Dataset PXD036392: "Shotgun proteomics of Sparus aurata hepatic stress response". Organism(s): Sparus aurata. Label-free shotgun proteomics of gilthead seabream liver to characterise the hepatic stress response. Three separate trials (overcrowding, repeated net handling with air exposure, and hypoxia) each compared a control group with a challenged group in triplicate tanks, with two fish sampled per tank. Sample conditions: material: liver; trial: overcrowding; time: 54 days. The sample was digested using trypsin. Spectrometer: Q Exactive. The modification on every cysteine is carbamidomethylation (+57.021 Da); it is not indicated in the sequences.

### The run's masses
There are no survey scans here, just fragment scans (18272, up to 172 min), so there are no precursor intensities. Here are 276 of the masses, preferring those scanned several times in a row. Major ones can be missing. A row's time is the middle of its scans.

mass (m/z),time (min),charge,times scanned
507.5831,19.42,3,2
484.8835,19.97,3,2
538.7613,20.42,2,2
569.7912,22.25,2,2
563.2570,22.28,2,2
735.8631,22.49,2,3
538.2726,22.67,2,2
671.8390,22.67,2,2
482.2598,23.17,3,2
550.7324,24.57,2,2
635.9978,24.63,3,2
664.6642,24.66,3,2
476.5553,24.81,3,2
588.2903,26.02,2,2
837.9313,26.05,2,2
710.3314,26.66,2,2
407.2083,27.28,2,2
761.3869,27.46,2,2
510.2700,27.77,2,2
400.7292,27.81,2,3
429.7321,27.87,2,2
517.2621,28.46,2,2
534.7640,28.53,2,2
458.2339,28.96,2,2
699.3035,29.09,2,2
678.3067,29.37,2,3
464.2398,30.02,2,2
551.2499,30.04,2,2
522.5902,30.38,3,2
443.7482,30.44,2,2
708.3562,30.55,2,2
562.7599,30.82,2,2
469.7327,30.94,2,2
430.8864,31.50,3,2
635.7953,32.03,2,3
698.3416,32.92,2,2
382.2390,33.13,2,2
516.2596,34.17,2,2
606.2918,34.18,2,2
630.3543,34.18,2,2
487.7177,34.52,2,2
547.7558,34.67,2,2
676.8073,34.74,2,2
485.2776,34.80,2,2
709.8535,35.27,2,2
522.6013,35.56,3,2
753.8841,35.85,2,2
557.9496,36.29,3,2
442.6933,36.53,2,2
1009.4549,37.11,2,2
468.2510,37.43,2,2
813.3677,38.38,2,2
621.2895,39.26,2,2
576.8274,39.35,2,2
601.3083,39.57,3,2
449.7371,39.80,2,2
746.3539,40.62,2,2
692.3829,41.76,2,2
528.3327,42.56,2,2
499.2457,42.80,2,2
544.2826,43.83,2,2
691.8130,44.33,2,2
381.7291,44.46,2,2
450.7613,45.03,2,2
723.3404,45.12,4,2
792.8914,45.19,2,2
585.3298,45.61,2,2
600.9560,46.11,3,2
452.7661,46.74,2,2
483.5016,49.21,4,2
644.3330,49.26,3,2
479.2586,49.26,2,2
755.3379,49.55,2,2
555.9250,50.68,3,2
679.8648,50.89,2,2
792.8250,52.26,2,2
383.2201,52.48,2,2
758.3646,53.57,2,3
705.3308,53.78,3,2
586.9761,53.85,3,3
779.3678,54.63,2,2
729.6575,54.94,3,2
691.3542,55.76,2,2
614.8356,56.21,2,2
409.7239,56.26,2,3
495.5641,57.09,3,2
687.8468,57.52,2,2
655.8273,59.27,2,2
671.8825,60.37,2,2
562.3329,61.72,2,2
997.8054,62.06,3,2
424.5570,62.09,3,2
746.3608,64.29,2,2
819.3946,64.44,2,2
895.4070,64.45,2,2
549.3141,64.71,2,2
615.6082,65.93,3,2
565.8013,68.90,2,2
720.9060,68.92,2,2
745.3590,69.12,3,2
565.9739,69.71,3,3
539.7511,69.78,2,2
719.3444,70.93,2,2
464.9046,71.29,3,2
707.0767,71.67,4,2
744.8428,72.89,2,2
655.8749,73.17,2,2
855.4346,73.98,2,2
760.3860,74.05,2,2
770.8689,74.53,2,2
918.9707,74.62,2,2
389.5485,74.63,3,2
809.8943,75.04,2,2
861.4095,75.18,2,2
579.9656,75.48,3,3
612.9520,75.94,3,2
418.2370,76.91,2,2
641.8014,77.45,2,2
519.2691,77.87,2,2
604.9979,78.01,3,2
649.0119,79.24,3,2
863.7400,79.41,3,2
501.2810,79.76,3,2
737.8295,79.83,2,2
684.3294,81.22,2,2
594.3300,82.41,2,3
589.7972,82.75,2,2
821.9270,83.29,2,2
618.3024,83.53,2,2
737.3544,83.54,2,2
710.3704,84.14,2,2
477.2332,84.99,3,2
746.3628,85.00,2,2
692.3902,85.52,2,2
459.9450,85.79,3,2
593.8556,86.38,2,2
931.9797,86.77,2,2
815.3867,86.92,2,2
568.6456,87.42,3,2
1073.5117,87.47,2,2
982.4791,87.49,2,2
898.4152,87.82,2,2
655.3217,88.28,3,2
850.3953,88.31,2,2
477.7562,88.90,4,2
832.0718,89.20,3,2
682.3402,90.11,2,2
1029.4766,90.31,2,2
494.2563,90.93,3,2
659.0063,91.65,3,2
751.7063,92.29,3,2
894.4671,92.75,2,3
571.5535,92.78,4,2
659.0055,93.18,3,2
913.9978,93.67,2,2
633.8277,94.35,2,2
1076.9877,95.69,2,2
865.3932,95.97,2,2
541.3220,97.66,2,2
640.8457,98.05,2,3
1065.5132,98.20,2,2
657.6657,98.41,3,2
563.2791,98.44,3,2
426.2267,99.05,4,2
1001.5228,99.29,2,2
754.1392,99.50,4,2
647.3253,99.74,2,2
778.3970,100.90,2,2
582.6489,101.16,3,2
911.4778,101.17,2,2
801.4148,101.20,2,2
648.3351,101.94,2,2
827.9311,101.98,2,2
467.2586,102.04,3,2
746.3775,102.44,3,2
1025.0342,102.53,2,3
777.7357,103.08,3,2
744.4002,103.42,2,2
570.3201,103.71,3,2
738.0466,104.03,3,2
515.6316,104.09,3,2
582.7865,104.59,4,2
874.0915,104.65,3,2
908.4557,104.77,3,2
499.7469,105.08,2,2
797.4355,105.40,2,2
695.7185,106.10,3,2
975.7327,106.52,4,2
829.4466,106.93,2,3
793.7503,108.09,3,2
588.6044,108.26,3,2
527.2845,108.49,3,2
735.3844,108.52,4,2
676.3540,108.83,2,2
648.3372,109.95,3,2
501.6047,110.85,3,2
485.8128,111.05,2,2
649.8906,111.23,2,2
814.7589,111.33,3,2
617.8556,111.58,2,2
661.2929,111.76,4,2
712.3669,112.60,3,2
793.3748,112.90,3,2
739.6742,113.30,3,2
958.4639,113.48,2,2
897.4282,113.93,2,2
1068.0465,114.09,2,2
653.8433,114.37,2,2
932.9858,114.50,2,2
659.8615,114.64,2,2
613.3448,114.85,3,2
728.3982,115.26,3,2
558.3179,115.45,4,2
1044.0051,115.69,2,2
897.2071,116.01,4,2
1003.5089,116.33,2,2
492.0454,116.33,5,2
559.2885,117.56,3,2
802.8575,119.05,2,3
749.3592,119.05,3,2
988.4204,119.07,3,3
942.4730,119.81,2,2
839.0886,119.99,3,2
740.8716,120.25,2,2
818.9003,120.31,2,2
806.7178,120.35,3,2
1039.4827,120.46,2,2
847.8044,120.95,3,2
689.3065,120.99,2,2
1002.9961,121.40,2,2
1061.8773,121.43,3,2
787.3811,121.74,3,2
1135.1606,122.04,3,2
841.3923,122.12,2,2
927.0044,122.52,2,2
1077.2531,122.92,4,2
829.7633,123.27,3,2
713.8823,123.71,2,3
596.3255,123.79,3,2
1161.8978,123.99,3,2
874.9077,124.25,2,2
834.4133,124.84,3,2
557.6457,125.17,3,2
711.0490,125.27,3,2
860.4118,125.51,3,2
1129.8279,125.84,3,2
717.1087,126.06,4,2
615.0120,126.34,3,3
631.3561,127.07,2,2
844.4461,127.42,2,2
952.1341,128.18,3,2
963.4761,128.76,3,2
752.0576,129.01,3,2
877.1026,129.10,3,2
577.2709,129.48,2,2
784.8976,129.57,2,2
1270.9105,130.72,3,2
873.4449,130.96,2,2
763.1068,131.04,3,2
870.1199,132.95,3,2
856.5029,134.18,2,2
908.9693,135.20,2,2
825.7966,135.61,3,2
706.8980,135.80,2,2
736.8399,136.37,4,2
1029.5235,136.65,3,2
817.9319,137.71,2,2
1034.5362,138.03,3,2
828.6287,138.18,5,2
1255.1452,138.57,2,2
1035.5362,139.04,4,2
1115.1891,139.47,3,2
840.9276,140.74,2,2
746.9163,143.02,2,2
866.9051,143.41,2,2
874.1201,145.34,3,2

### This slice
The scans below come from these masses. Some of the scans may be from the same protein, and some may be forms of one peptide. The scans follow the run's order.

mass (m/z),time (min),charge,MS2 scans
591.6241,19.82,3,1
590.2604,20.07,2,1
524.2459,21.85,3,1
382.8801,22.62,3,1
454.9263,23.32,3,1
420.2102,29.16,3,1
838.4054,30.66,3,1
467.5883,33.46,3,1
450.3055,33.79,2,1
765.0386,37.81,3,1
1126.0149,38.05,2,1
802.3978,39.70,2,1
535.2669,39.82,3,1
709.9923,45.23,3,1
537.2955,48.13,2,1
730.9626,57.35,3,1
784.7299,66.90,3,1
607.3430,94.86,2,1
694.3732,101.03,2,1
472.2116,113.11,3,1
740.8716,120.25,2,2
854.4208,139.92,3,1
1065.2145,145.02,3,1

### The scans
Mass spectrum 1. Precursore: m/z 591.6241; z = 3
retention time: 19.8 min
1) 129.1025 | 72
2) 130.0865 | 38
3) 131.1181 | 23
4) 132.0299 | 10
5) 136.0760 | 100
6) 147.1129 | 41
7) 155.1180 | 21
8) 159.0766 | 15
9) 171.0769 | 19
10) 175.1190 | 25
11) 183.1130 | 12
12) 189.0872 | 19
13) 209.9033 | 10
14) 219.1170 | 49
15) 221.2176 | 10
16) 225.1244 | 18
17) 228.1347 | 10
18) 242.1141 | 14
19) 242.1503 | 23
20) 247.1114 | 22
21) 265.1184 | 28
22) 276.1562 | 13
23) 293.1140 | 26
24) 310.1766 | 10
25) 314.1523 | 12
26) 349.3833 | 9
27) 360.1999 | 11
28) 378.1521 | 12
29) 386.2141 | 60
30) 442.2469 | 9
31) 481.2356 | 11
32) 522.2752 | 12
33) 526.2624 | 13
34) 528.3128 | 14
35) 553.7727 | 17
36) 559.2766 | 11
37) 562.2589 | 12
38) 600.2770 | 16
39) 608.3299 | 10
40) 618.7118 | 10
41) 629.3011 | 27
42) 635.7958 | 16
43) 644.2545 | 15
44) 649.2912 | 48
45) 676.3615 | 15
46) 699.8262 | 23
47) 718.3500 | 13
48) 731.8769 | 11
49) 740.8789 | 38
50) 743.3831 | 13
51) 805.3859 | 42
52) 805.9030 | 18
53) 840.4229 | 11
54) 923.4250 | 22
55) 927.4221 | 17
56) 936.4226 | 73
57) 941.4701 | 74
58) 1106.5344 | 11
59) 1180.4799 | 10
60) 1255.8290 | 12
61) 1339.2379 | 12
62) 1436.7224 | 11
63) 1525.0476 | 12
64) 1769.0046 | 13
Peptide call: YEEHVREQQAQVEK
Confidence in the match: almost certain, 99%
Also possible: none
Protein: Splicing factor 3b, subunit 2 (SF3B2, A0A671VAC5)
Explained peaks:
  129.1025 y1-H2O
  130.0865 y1-NH3
  136.0760 immonium Y
  147.1129 y1
  265.1184 a2
  276.1562 y2
  293.1140 b2
  600.2770 b9++
  635.7958 b10++
  676.3615 y11++
  699.8262 b11++
  731.8769 y12-H2O++
  740.8789 y12++
  941.4701 y8-H2O

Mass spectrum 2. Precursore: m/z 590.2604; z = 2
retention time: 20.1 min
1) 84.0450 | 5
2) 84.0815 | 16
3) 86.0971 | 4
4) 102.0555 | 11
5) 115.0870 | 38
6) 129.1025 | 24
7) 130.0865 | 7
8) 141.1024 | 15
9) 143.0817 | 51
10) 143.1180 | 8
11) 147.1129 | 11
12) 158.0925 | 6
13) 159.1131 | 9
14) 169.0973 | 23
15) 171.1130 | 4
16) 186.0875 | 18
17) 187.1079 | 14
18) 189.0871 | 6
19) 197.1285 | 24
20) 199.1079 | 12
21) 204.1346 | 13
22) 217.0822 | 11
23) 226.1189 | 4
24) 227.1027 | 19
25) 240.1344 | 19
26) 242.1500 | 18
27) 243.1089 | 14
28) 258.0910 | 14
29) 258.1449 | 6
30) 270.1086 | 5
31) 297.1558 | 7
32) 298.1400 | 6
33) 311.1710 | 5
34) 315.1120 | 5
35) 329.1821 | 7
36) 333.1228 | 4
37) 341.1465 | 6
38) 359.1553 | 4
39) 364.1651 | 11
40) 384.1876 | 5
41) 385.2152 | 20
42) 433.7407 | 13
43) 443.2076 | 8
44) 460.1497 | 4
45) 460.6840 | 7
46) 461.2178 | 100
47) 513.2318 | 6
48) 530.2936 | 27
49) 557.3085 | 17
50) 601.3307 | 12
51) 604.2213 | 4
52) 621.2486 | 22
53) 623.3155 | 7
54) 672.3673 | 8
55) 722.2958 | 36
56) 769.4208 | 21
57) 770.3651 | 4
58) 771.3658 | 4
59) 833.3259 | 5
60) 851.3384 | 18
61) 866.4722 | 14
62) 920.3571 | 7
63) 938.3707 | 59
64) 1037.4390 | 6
Peptide call: AAVSETCPCGK
Confidence in the match: almost certain, 99%
Also possible: none
Protein: inorganic diphosphatase (PPA1, A0A671XX14)
Explained peaks:
  84.0450 immonium E-H2O
  84.0815 immonium K-NH3
  102.0555 immonium E
  115.0870 a2
  129.1025 y1-H2O
  130.0865 y1-NH3
  143.0817 b2
  143.1180 internal-AV-CO
  147.1129 y1
  171.1130 internal-AV
  187.1079 y2-NH3
  189.0871 internal-SE-CO
  204.1346 y2
  217.0822 internal-SE
  242.1500 b3
  258.0910 internal-CP
  311.1710 b4-H2O
  315.1120 internal-PCG
  329.1821 b4
  364.1651 y3
  443.2076 y4-H2O
  460.6840 y8-H2O++
  461.2178 y4
  604.2213 y5-NH3
  621.2486 y5
  722.2958 y6
  833.3259 y7-H2O
  851.3384 y7
  920.3571 y8-H2O
  938.3707 y8
  1037.4390 y9
Looks chimeric with: EKPAGSAEPEPAAPAQSK (3+, m/z 588.96): b2 258.1449, y5 530.2936, y6 601.3307, y7 672.3673, y8 769.4208, b8 770.3651

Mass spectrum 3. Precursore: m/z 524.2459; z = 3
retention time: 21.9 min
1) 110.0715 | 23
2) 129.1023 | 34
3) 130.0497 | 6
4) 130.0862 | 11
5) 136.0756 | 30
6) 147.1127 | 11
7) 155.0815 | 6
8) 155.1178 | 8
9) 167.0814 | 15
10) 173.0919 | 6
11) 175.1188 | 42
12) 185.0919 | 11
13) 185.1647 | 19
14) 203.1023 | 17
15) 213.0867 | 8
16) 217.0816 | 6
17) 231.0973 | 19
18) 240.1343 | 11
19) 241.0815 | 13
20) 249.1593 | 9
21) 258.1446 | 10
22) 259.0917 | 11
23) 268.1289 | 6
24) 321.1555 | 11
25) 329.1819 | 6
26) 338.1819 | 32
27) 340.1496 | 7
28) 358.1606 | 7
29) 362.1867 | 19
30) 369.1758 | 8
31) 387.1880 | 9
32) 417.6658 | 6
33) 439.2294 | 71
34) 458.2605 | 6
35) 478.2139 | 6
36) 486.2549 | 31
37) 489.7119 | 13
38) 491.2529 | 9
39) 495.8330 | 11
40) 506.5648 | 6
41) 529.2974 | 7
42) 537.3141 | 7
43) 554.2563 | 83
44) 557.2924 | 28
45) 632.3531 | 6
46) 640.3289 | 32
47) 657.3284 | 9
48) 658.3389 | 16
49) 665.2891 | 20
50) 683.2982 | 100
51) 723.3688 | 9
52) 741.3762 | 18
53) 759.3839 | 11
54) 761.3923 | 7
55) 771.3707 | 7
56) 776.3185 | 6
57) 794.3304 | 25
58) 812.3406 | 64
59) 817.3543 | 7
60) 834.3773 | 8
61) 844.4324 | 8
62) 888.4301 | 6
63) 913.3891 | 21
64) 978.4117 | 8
Peptide call: KEEVATTEEDTYR
Confidence in the match: almost certain, 99%
Also possible: none
Protein: Metalloendopeptidase (LOC115580127, A0A671UHR6)
Explained peaks:
  136.0756 immonium Y
  155.0815 internal-AT-H2O
  173.0919 internal-AT
  175.1188 y1
  185.0919 b3-H2O++
  203.1023 internal-TT
  213.0867 internal-TE-H2O
  217.0816 internal-DT
  231.0973 internal-TE
  240.1343 b2-H2O
  241.0815 internal-EE-H2O
  258.1446 b2
  259.0917 internal-EE
  321.1555 y2-NH3
  338.1819 y2
  340.1496 internal-EEV-H2O
  358.1606 internal-EEV
  369.1758 b3-H2O
  387.1880 b3
  439.2294 y3
  458.2605 a4
  486.2549 b4
  529.2974 a5
  554.2563 y4
  557.2924 b5
  640.3289 b6-H2O
  658.3389 b6
  665.2891 y5-H2O
  683.2982 y5
  741.3762 b7-H2O
  759.3839 b7
  794.3304 y6-H2O
  812.3406 y6
  888.4301 b8
  913.3891 y7

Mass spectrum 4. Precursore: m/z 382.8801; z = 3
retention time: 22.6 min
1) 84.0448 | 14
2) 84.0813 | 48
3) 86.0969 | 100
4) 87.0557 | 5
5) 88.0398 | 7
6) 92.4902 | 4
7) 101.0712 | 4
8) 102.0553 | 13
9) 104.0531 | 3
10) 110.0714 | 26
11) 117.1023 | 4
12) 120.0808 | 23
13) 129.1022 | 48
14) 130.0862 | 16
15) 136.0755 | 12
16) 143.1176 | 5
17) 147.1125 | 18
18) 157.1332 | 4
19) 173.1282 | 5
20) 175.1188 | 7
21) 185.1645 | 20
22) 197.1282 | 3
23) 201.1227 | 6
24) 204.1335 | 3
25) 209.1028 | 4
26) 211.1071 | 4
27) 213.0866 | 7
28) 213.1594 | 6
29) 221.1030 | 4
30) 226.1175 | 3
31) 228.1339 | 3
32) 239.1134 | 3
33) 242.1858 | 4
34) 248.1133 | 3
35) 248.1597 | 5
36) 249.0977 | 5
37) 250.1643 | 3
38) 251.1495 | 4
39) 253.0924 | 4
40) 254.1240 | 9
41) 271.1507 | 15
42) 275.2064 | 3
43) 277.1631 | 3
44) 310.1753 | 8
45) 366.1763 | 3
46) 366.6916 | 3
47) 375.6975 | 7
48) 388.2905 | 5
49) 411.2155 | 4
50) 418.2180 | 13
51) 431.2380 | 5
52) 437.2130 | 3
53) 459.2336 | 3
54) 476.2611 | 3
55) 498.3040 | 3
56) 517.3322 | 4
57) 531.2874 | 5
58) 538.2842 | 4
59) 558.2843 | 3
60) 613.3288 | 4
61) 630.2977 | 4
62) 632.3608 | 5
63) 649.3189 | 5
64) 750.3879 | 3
Peptide call: NRFPDELKK
Confidence in the match: almost certain, 99%
Also possible: none
Protein: All-trans-retinol 13,14-reductase (RETSAT, A0A671VYE8)
Explained peaks:
  84.0448 immonium E-H2O
  84.0813 immonium K-NH3
  86.0969 immonium L/I
  87.0557 a1
  88.0398 immonium D
  102.0553 immonium E
  120.0808 immonium F
  129.1022 y1-H2O
  130.0862 y1-NH3
  147.1125 y1
  250.1643 y4-H2O++
  254.1240 b2-NH3
  271.1507 b2
  275.2064 y2
  388.2905 y3
  418.2180 b3
  517.3322 y4
  630.2977 b5
  632.3608 y5

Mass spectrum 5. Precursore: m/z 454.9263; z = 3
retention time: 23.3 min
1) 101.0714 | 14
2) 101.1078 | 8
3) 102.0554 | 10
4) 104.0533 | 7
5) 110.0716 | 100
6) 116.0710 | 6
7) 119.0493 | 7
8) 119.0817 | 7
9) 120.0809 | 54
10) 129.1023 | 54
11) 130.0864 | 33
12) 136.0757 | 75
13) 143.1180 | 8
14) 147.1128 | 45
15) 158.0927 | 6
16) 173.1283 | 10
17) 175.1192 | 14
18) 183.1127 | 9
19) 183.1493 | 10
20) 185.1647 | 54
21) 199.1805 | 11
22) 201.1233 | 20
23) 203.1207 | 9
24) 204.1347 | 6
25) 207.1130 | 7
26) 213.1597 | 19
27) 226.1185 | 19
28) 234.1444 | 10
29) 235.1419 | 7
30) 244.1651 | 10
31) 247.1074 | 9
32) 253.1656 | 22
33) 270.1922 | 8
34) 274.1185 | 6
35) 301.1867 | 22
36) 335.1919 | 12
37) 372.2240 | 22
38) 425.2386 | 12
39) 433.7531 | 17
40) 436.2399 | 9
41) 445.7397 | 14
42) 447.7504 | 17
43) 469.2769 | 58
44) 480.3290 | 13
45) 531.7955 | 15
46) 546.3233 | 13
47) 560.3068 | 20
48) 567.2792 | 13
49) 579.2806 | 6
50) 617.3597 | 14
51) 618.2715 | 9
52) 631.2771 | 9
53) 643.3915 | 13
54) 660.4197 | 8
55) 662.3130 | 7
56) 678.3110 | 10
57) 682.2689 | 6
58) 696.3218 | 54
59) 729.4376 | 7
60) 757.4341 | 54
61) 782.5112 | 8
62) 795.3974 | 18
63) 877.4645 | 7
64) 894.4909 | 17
Peptide call: LRPLYNHPAGPK
Confidence in the match: almost certain, 99%
Also possible: none
Protein: Mitochondrial pyruvate carrier (MPC2, A0A671V4Z2)
Explained peaks:
  101.1078 immonium K
  110.0716 immonium H
  129.1023 y1-H2O
  130.0864 y1-NH3
  136.0757 immonium Y
  147.1128 y1
  175.1192 b3-H2O++
  226.1185 internal-PAG
  235.1419 y5++
  244.1651 y2
  253.1656 b2-NH3
  270.1922 b2
  301.1867 y3
  372.2240 y4
  447.7504 b7++
  469.2769 y5
  480.3290 b4
  531.7955 b9++
  560.3068 b10++
  643.3915 b5
  729.4376 a6
  757.4341 b6
  877.4645 b7-NH3
  894.4909 b7

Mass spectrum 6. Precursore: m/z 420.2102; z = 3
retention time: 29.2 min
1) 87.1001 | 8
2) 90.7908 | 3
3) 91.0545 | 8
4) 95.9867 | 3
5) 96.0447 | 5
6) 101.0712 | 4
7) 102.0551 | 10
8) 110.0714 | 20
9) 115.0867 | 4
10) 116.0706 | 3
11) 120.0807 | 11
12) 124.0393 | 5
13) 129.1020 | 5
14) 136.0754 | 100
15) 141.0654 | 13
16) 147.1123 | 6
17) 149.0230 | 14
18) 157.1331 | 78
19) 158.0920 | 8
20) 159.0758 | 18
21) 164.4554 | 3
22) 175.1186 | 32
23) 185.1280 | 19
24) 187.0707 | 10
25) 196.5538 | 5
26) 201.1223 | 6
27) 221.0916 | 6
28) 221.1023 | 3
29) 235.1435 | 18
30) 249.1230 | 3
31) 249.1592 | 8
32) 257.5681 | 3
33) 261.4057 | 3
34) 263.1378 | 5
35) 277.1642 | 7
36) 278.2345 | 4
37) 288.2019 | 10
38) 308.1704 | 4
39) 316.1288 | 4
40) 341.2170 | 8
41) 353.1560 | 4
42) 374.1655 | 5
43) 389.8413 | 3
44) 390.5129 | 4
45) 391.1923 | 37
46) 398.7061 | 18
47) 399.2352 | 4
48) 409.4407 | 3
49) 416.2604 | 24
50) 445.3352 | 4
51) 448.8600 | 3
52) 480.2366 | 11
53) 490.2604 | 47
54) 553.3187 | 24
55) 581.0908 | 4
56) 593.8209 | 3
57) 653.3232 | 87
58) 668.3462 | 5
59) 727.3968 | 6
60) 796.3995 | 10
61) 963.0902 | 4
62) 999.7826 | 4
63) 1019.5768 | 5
Peptide call: GEIYGADHGIAR
Confidence in the match: almost certain, 98%
Also possible: none
Protein: All-trans-retinol 13,14-reductase (RETSAT, A0A671VYE8)
Explained peaks:
  102.0551 immonium E
  110.0714 immonium H
  136.0754 immonium Y
  158.0920 y1-NH3
  159.0758 a2
  175.1186 y1
  187.0707 b2
  277.1642 y5++
  308.1704 internal-HGI
  398.7061 y8++
  399.2352 y4-NH3
  416.2604 y4
  480.2366 y9++
  553.3187 y5
  668.3462 y6
  796.3995 y8

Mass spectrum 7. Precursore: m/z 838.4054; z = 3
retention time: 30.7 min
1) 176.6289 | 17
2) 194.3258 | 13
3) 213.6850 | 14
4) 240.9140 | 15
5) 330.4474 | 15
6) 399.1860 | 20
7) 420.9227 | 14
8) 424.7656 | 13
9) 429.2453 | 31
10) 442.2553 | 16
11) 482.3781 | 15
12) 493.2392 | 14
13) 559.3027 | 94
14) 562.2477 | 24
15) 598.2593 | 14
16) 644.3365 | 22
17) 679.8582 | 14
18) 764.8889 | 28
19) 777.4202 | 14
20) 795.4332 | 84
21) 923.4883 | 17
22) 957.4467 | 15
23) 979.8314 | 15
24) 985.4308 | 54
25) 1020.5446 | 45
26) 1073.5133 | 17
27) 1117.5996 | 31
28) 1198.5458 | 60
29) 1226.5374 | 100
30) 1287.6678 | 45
Peptide call: GDRGETGPSGAP(+15.99)GAP(+15.99)GPPGAP(+15.99)GPVGPAGK
Confidence in the match: less likely, 35%
Also possible: none
Protein: Collagen, type I, alpha 1a (col1a1a, A0A671YMN4), if the peptide is right
Explained peaks:
  429.2453 y5
  493.2392 internal-P(+15.99)GPPGA
  559.3027 y13++
  598.2593 b6-H2O
  644.3365 y15++
  679.8582 y16++
  764.8889 y18++
  795.4332 y9
  923.4883 y11
  985.4308 b11
  1020.5446 y12
  1117.5996 y13
  1198.5458 a14
  1226.5374 b14
  1287.6678 y15

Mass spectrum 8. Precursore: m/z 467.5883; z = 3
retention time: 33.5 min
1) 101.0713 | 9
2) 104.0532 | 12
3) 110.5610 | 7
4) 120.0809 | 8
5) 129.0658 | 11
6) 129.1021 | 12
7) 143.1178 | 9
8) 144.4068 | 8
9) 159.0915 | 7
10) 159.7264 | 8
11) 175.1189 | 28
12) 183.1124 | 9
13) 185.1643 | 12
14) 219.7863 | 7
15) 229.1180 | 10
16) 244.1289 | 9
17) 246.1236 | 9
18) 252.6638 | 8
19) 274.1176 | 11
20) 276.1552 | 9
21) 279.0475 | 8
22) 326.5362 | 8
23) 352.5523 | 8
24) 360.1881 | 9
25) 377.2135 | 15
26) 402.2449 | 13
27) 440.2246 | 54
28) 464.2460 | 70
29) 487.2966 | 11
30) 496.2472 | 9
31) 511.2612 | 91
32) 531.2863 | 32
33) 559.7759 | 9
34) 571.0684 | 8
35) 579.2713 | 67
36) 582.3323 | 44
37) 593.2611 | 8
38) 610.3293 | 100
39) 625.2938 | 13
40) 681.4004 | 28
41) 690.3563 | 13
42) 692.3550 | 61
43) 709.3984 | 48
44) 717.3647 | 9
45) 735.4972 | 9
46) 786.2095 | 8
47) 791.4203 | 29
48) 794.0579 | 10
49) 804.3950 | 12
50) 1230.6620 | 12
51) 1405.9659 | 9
Peptide call: RAPDAVVIDSTTR
Confidence in the match: almost certain, 99%
Also possible: none
Protein: Peroxisomal multifunctional enzyme type 2 (HSD17B4, A0A671UV56)
Explained peaks:
  175.1189 y1
  229.1180 internal-ID
  360.1881 y3-NH3
  377.2135 y3
  440.2246 b4
  464.2460 y4
  511.2612 b5
  579.2713 y5
  582.3323 a6
  610.3293 b6
  681.4004 a7
  692.3550 y6
  709.3984 b7
  791.4203 y7

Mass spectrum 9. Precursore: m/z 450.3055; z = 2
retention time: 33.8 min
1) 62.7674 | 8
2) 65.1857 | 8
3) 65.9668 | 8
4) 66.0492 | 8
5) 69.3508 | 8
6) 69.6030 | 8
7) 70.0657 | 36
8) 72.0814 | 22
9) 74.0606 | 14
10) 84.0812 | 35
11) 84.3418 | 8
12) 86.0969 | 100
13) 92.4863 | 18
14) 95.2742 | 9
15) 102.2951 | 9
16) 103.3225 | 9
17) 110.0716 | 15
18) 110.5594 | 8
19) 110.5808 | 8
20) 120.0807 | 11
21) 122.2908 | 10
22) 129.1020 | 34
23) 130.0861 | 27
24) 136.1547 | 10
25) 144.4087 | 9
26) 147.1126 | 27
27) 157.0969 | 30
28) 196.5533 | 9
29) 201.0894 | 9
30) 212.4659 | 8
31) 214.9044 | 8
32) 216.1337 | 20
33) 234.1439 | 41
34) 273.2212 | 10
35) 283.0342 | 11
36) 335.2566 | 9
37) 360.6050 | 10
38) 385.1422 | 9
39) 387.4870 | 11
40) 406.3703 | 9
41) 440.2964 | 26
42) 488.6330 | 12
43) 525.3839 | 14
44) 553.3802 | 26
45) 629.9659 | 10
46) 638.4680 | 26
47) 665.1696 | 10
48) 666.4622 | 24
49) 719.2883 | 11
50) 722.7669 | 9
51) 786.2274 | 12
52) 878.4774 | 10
Peptide call: RALVILSK
Confidence in the match: almost certain, 98%
Also possible: none
Protein: protein deglycase (PARK7, A0A671VZE2)
Explained peaks:
  72.0814 immonium V
  84.0812 immonium K-NH3
  86.0969 immonium L/I
  129.1020 y1-H2O
  130.0861 y1-NH3
  147.1126 y1
  216.1337 y2-H2O
  234.1439 y2
  440.2964 b4
  525.3839 a5
  553.3802 b5
  638.4680 a6
  666.4622 b6

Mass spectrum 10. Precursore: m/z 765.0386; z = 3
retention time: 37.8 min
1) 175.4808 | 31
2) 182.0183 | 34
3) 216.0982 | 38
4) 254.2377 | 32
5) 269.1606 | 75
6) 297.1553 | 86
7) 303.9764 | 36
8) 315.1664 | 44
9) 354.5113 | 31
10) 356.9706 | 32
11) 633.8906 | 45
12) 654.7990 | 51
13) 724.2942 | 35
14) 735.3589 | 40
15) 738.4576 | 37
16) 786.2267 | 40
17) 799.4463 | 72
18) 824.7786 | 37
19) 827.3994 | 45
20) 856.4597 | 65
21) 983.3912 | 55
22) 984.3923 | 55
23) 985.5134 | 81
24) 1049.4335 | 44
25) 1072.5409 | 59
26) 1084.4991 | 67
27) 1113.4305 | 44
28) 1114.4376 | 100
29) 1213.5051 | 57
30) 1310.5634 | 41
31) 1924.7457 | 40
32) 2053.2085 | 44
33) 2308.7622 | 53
Peptide call: AASTRPQDEQHSEGPLSPVMR
Confidence in the match: highly likely, 90%
Also possible: none
Protein: Triokinase/FMN cyclase (TKFC, A0A671VJH6)
Explained peaks:
  654.7990 b12++
  799.4463 y7
  827.3994 b8
  856.4597 y8
  985.5134 y9
  1072.5409 y10
  1084.4991 b10

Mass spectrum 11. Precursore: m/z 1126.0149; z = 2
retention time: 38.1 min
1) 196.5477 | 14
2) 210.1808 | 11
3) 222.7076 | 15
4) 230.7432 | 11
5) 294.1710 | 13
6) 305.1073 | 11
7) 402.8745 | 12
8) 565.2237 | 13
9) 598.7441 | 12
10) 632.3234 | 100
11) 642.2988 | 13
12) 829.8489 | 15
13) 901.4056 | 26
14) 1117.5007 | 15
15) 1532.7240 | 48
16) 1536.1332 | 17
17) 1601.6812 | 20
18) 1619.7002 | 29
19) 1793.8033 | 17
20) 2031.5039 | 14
Peptide call: AAVSETCPCGKEESIPSSVDK
Confidence in the match: about even, 60%
Also possible: none
Protein: inorganic diphosphatase (PPA1, A0A671XX14), if the peptide is right
Explained peaks:
  632.3234 y6
  1117.5007 precursor-NH3++
  1532.7240 y14
  1601.6812 b15-H2O
  1619.7002 b15
  1793.8033 y16

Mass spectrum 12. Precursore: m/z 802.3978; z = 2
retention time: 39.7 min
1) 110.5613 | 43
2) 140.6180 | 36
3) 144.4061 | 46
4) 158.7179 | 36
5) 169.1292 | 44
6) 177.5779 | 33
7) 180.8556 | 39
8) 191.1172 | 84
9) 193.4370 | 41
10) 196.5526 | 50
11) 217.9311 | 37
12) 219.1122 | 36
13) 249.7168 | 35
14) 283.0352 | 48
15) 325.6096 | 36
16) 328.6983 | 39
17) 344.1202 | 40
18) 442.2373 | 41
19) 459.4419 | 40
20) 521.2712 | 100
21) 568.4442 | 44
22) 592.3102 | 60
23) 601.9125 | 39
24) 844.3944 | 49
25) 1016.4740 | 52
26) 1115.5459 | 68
Peptide call: AFQAAVTAHDAPGYGK
Confidence in the match: highly likely, 90%
Also possible: none
Protein: Nipsnap homolog 3A (C. elegans) (NIPSNAP3B, A0A671TW62)
Explained peaks:
  191.1172 a2
  219.1122 b2
  521.2712 y5
  592.3102 y6
  844.3944 y8
  1016.4740 y10
  1115.5459 y11

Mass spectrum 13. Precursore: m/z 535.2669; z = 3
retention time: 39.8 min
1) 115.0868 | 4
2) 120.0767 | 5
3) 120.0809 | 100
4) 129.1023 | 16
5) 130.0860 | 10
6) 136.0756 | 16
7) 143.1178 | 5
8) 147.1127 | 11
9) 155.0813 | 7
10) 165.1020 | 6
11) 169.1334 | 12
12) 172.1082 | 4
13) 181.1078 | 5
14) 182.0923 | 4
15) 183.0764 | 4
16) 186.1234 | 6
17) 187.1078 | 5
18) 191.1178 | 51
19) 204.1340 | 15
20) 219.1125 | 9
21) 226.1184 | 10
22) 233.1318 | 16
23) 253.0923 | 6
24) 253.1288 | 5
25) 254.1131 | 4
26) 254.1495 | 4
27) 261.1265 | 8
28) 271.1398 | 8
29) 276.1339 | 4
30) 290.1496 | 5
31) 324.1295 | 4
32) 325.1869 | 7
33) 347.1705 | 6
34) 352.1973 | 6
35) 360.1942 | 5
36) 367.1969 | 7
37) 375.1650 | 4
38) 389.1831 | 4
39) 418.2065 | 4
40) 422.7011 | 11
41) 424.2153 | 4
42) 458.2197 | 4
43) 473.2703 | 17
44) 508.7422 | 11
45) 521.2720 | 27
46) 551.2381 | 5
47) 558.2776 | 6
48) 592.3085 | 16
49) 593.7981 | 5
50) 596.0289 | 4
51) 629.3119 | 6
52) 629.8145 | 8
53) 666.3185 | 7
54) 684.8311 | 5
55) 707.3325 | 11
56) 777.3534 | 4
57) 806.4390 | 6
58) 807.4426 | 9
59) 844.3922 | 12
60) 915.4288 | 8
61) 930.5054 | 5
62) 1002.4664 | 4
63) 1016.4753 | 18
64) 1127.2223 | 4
Same neutral mass as scan 12, in a different charge state and at about the same time. Shared peaks include that scan's b2, y5, y6, y8 and y10.
Peptide call: AFQAAVTAHDAPGYGK
Confidence in the match: almost certain, 99%
Also possible: none
Protein: Nipsnap homolog 3A (C. elegans) (NIPSNAP3B, A0A671TW62)
Explained peaks:
  120.0809 immonium F
  129.1023 y1-H2O
  130.0860 y1-NH3
  136.0756 immonium Y
  147.1127 y1
  155.0813 internal-PG
  186.1234 y2-H2O
  187.1078 y2-NH3
  191.1178 a2
  204.1340 y2
  219.1125 b2
  226.1184 internal-APG
  253.0923 internal-HD
  271.1398 internal-QAA
  276.1339 internal-FQ
  324.1295 internal-AHD
  347.1705 b3
  367.1969 y3
  375.1650 internal-PGYG
  389.1831 internal-APGY
  418.2065 b4
  422.7011 y8++
  424.2153 y4
  458.2197 y9++
  508.7422 y10++
  521.2720 y5
  558.2776 y11++
  592.3085 y6
  593.7981 y12++
  629.3119 y13++
  629.8145 y13++ iso1
  684.8311 y14-NH3++
  707.3325 y7
  844.3922 y8
  915.4288 y9
  1016.4753 y10

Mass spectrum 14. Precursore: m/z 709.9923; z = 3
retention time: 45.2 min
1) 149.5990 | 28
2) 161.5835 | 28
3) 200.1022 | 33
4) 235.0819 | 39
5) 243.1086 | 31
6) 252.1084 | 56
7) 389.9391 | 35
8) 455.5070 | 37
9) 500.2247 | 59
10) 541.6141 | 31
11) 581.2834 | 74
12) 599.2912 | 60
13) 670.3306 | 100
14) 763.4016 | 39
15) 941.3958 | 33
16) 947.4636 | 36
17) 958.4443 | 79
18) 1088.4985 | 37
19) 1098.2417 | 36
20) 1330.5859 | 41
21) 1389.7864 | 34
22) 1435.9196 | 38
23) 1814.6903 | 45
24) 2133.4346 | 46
Peptide call: NHFTVAQNEEFEEDYKK
Confidence in the match: highly likely, 90%
Also possible: none
Protein: Sulfotransferase (LOC115584909, A0A671VKQ3)
Explained peaks:
  200.1022 internal-AQ
  235.0819 b2-NH3
  243.1086 internal-QN
  252.1084 b2
  500.2247 b4
  581.2834 b5-H2O
  599.2912 b5
  670.3306 b6
  958.4443 y7
  1330.5859 y10

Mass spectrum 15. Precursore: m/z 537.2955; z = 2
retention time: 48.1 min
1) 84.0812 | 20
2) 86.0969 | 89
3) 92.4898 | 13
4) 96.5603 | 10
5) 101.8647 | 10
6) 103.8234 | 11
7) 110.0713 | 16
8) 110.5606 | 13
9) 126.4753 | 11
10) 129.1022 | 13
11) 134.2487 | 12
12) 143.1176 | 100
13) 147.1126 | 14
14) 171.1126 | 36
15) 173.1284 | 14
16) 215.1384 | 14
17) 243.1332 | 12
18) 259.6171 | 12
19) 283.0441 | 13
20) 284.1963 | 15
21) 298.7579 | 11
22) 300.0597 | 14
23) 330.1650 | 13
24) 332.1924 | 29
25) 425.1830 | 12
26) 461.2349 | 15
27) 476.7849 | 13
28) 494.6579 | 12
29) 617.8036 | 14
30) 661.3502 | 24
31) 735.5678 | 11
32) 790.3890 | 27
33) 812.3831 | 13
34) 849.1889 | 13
Peptide call: AVLESLEGQK
Confidence in the match: almost certain, 99%
Also possible: none
Protein: Triokinase/FMN cyclase (TKFC, A0A671VJH6)
Explained peaks:
  84.0812 immonium K-NH3
  86.0969 immonium L/I
  129.1022 y1-H2O
  143.1176 a2
  147.1126 y1
  171.1126 b2
  215.1384 internal-LE-CO
  243.1332 internal-LE
  284.1963 b3
  330.1650 internal-LES
  332.1924 y3
  461.2349 y4
  661.3502 y6
  790.3890 y7

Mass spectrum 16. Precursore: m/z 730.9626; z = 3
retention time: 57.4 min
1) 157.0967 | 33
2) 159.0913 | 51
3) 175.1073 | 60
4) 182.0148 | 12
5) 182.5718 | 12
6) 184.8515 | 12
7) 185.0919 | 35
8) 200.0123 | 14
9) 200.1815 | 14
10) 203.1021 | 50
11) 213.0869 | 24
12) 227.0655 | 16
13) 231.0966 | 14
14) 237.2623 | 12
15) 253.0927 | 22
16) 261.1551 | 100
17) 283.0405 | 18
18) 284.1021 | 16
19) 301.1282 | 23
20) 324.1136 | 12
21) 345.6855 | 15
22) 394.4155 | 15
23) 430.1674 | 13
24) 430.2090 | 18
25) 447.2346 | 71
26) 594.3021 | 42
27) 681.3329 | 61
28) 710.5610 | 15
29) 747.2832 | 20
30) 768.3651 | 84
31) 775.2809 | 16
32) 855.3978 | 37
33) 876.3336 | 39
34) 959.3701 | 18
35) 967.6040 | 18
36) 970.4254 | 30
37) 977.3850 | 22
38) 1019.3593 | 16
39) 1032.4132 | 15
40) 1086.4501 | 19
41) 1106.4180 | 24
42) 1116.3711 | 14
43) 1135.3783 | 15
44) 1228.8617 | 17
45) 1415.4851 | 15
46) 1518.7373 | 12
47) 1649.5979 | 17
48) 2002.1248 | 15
Peptide call: TTEYHDETEDDSSSFWNK
Confidence in the match: almost certain, 99%
Also possible: none
Protein: C-type lectin domain family 10 member A (CLEC10A, A0A0E3EKP6)
Explained peaks:
  159.0913 immonium W
  175.1073 a2
  185.0919 b2-H2O
  203.1021 b2
  213.0869 internal-TE-H2O
  231.0966 internal-TE
  253.0927 internal-HD
  261.1551 y2
  301.1282 internal-YH
  430.2090 y3-NH3
  447.2346 y3
  594.3021 y4
  681.3329 y5
  768.3651 y6
  855.3978 y7
  876.3336 b7
  959.3701 b8-H2O
  970.4254 y8
  977.3850 b8
  1106.4180 b9

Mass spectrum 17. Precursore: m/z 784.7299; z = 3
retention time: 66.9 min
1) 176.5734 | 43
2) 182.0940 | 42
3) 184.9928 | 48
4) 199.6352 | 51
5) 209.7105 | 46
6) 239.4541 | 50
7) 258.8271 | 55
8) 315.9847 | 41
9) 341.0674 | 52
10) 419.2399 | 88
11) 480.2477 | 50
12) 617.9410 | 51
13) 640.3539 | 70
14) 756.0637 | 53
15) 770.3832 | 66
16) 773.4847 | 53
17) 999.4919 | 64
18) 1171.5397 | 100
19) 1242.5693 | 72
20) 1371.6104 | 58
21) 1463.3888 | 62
Peptide call: RANQVAGVSVQADGTQTSYPFR
Confidence in the match: highly likely, 90%
Also possible: none
Protein: Ribokinase (RBKS, A0A671TPA2)
Explained peaks:
  419.2399 y3
  640.3539 b6
  770.3832 y6
  999.4919 y8
  1171.5397 y10
  1242.5693 y11

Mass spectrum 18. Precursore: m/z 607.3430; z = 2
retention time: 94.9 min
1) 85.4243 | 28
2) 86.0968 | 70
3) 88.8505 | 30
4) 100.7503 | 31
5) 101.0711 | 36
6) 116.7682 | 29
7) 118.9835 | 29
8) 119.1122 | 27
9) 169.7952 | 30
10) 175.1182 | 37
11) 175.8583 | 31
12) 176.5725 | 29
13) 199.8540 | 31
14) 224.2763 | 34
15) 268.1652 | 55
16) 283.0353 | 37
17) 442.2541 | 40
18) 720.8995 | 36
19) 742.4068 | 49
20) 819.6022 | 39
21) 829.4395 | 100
Peptide call: no confident match

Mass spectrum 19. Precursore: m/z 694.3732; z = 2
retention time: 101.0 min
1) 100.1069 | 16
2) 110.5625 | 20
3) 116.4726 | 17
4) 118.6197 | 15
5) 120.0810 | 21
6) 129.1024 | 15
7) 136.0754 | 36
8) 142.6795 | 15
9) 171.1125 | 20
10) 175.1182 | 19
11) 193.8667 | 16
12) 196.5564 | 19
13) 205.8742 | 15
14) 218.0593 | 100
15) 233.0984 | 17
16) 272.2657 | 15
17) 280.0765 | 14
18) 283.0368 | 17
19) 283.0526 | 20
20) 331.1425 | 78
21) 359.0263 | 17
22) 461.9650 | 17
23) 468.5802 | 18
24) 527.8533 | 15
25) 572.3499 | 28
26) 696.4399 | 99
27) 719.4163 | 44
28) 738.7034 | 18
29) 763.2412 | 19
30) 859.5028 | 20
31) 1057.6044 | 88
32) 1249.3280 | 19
Peptide call: none found

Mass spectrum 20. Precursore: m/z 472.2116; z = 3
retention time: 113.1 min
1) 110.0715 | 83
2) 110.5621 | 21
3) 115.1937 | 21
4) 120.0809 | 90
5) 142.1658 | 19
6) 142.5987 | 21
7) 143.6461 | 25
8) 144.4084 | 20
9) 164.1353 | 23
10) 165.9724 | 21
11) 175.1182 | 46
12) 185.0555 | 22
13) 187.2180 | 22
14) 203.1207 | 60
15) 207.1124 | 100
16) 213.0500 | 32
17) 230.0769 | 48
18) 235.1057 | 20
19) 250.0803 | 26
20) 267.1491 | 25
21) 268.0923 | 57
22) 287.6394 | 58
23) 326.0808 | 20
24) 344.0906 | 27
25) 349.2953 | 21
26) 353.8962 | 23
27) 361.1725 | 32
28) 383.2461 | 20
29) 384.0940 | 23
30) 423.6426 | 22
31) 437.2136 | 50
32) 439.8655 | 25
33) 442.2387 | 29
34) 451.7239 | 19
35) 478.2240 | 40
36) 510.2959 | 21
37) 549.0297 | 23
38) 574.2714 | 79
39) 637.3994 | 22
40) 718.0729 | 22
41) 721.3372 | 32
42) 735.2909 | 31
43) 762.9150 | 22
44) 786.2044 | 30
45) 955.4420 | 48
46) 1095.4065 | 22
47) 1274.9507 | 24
Peptide call: DNMVSFFHFDR
Confidence in the match: almost certain, 99%
Also possible: none
Protein: a variant or close relative of Sulfotransferase (LOC115584909, A0A671VKQ3)
Explained peaks:
  110.0715 immonium H
  120.0809 immonium F
  175.1182 y1
  207.1124 internal-SF-CO
  213.0500 b2-NH3
  230.0769 b2
  235.1057 internal-SF
  287.6394 y4++
  344.0906 b3-NH3
  361.1725 y5++
  437.2136 y3
  478.2240 y7++
  574.2714 y4
  721.3372 y5
  955.4420 y7

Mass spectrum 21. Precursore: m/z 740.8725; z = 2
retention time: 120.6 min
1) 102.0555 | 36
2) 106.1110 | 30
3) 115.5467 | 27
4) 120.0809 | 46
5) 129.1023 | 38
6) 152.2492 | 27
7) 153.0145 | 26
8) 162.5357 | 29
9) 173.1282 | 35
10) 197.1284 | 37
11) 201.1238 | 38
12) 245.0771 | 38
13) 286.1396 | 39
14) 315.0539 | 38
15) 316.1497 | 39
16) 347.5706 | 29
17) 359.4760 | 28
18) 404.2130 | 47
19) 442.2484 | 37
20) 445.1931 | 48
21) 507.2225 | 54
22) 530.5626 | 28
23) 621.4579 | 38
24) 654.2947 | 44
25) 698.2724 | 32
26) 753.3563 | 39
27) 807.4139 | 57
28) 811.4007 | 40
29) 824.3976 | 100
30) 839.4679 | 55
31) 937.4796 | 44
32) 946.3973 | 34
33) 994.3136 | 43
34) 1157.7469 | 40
Peptide call: VTDEVIAVFNDMK
Confidence in the match: almost certain, 99%
Also possible: none
Protein: Cofilin 1 (CFL1, A0A671TTS1)
Explained peaks:
  102.0555 immonium E
  120.0809 immonium F
  129.1023 y1-H2O
  173.1282 a2
  201.1238 b2
  316.1497 b3
  445.1931 b4
  507.2225 y4
  654.2947 y5
  753.3563 y6
  824.3976 y7
  937.4796 y8

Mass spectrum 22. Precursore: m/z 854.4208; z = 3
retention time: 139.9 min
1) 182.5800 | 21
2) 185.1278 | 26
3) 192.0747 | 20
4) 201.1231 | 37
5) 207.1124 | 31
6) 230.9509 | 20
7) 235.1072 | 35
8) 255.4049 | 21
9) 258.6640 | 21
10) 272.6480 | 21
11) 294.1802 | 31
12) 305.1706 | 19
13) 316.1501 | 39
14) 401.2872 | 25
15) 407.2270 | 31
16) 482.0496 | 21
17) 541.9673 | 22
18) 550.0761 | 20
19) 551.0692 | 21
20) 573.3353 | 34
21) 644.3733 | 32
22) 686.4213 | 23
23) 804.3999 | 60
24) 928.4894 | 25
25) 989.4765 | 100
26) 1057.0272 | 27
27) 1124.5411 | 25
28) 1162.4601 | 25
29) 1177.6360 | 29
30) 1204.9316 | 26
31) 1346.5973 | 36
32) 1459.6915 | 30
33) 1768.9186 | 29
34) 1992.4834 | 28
Peptide call: AEGFVFSHVADEGLLNACAGDLLR
Confidence in the match: highly likely, 90%
Also possible: none
Protein: Zgc:162297 (zgc:162297, A0A671U2T2)
Explained peaks:
  258.6640 y4++
  401.2872 y3
  573.3353 y5
  644.3733 y6
  804.3999 y7
  989.4765 y9
  1346.5973 b13
  1459.6915 b14

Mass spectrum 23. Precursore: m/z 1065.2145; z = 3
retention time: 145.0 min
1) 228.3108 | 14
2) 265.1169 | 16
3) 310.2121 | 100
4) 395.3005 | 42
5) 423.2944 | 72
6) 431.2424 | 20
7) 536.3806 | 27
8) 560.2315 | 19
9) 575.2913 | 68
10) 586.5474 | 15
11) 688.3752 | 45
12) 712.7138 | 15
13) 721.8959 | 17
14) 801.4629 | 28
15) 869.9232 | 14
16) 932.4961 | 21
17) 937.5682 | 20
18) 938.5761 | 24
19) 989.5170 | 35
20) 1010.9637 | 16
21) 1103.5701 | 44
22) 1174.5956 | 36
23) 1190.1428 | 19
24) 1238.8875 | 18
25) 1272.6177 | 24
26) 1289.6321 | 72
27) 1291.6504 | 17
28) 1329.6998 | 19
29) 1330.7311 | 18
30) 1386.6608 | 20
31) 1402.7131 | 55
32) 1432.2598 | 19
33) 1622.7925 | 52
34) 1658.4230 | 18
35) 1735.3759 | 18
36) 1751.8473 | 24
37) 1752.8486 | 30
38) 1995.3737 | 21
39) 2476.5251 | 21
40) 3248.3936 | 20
Peptide call: IPVLIGSGVTYDNIEGYLDANGMIIGSHFK
Confidence in the match: almost certain, 99%
Also possible: none
Protein: Zgc:162297 (zgc:162297, A0A671U2T2)
Explained peaks:
  265.1169 internal-TY
  310.2121 b3
  395.3005 a4
  423.2944 b4
  431.2424 y3
  536.3806 b5
  575.2913 y5
  688.3752 y6
  801.4629 y7
  932.4961 y8
  937.5682 b10
  938.5761 b10 iso1
  989.5170 y9
  1103.5701 y10
  1174.5956 y11
  1272.6177 y12-NH3
  1289.6321 y12
  1329.6998 b13
  1402.7131 y13
  1622.7925 y15
  1751.8473 y16
  1752.8486 y16 iso1

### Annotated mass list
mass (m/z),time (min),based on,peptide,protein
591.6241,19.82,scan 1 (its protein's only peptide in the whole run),YEEHVREQQAQVEK,SF3B2 (rests on one peptide)
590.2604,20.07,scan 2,AAVSETCPCGK,PPA1
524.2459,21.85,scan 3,KEEVATTEEDTYR,Metalloendopeptidase (A0A671UHR6)
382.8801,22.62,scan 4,NRFPDELKK,RETSAT
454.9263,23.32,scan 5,LRPLYNHPAGPK,MPC2
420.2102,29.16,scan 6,GEIYGADHGIAR,RETSAT
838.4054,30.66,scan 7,GDRGETGPSGAP(+15.99)GAP(+15.99)GPPGAP(+15.99)GPVGPAGK (only a guess),"col1a1a, if the peptide is right"
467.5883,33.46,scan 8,RAPDAVVIDSTTR,HSD17B4
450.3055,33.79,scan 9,RALVILSK,PARK7
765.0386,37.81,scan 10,AASTRPQDEQHSEGPLSPVMR,TKFC
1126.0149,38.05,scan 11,AAVSETCPCGKEESIPSSVDK (uncertain),"PPA1, if the peptide is right"
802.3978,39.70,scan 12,AFQAAVTAHDAPGYGK,NIPSNAP3B
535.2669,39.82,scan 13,AFQAAVTAHDAPGYGK,NIPSNAP3B
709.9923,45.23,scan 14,NHFTVAQNEEFEEDYKK,Sulfotransferase (A0A671VKQ3)
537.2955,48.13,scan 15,AVLESLEGQK,TKFC
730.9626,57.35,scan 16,TTEYHDETEDDSSSFWNK,CLEC10A
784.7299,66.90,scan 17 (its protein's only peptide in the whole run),RANQVAGVSVQADGTQTSYPFR,RBKS (rests on one peptide)
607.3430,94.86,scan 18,unknown,-
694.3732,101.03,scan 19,unknown,-
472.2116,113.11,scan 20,DNMVSFFHFDR,a variant or close relative of Sulfotransferase (A0A671VKQ3)
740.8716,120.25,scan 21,VTDEVIAVFNDMK,CFL1
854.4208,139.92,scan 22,AEGFVFSHVADEGLLNACAGDLLR,Zgc:162297 (A0A671U2T2)
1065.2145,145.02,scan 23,IPVLIGSGVTYDNIEGYLDANGMIIGSHFK,Zgc:162297 (A0A671U2T2)

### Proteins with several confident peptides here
- Scans 4 and 6: 2 peptides of All-trans-retinol 13,14-reductase (RETSAT, A0A671VYE8). These scans cover residues 170-178 and 529-540 of its 610 residues.
- Scans 10 and 15: 2 peptides of Triokinase/FMN cyclase (TKFC, A0A671VJH6). These scans cover residues 356-376 and 574-583 of its 583 residues.
- Scans 14 and 20: 2 peptides of Sulfotransferase (LOC115584909, A0A671VKQ3) or of its close relatives.
- Scans 22 and 23: 2 peptides of Zgc:162297 (zgc:162297, A0A671U2T2). These scans cover residues 119-142 and 213-242 of its 268 residues.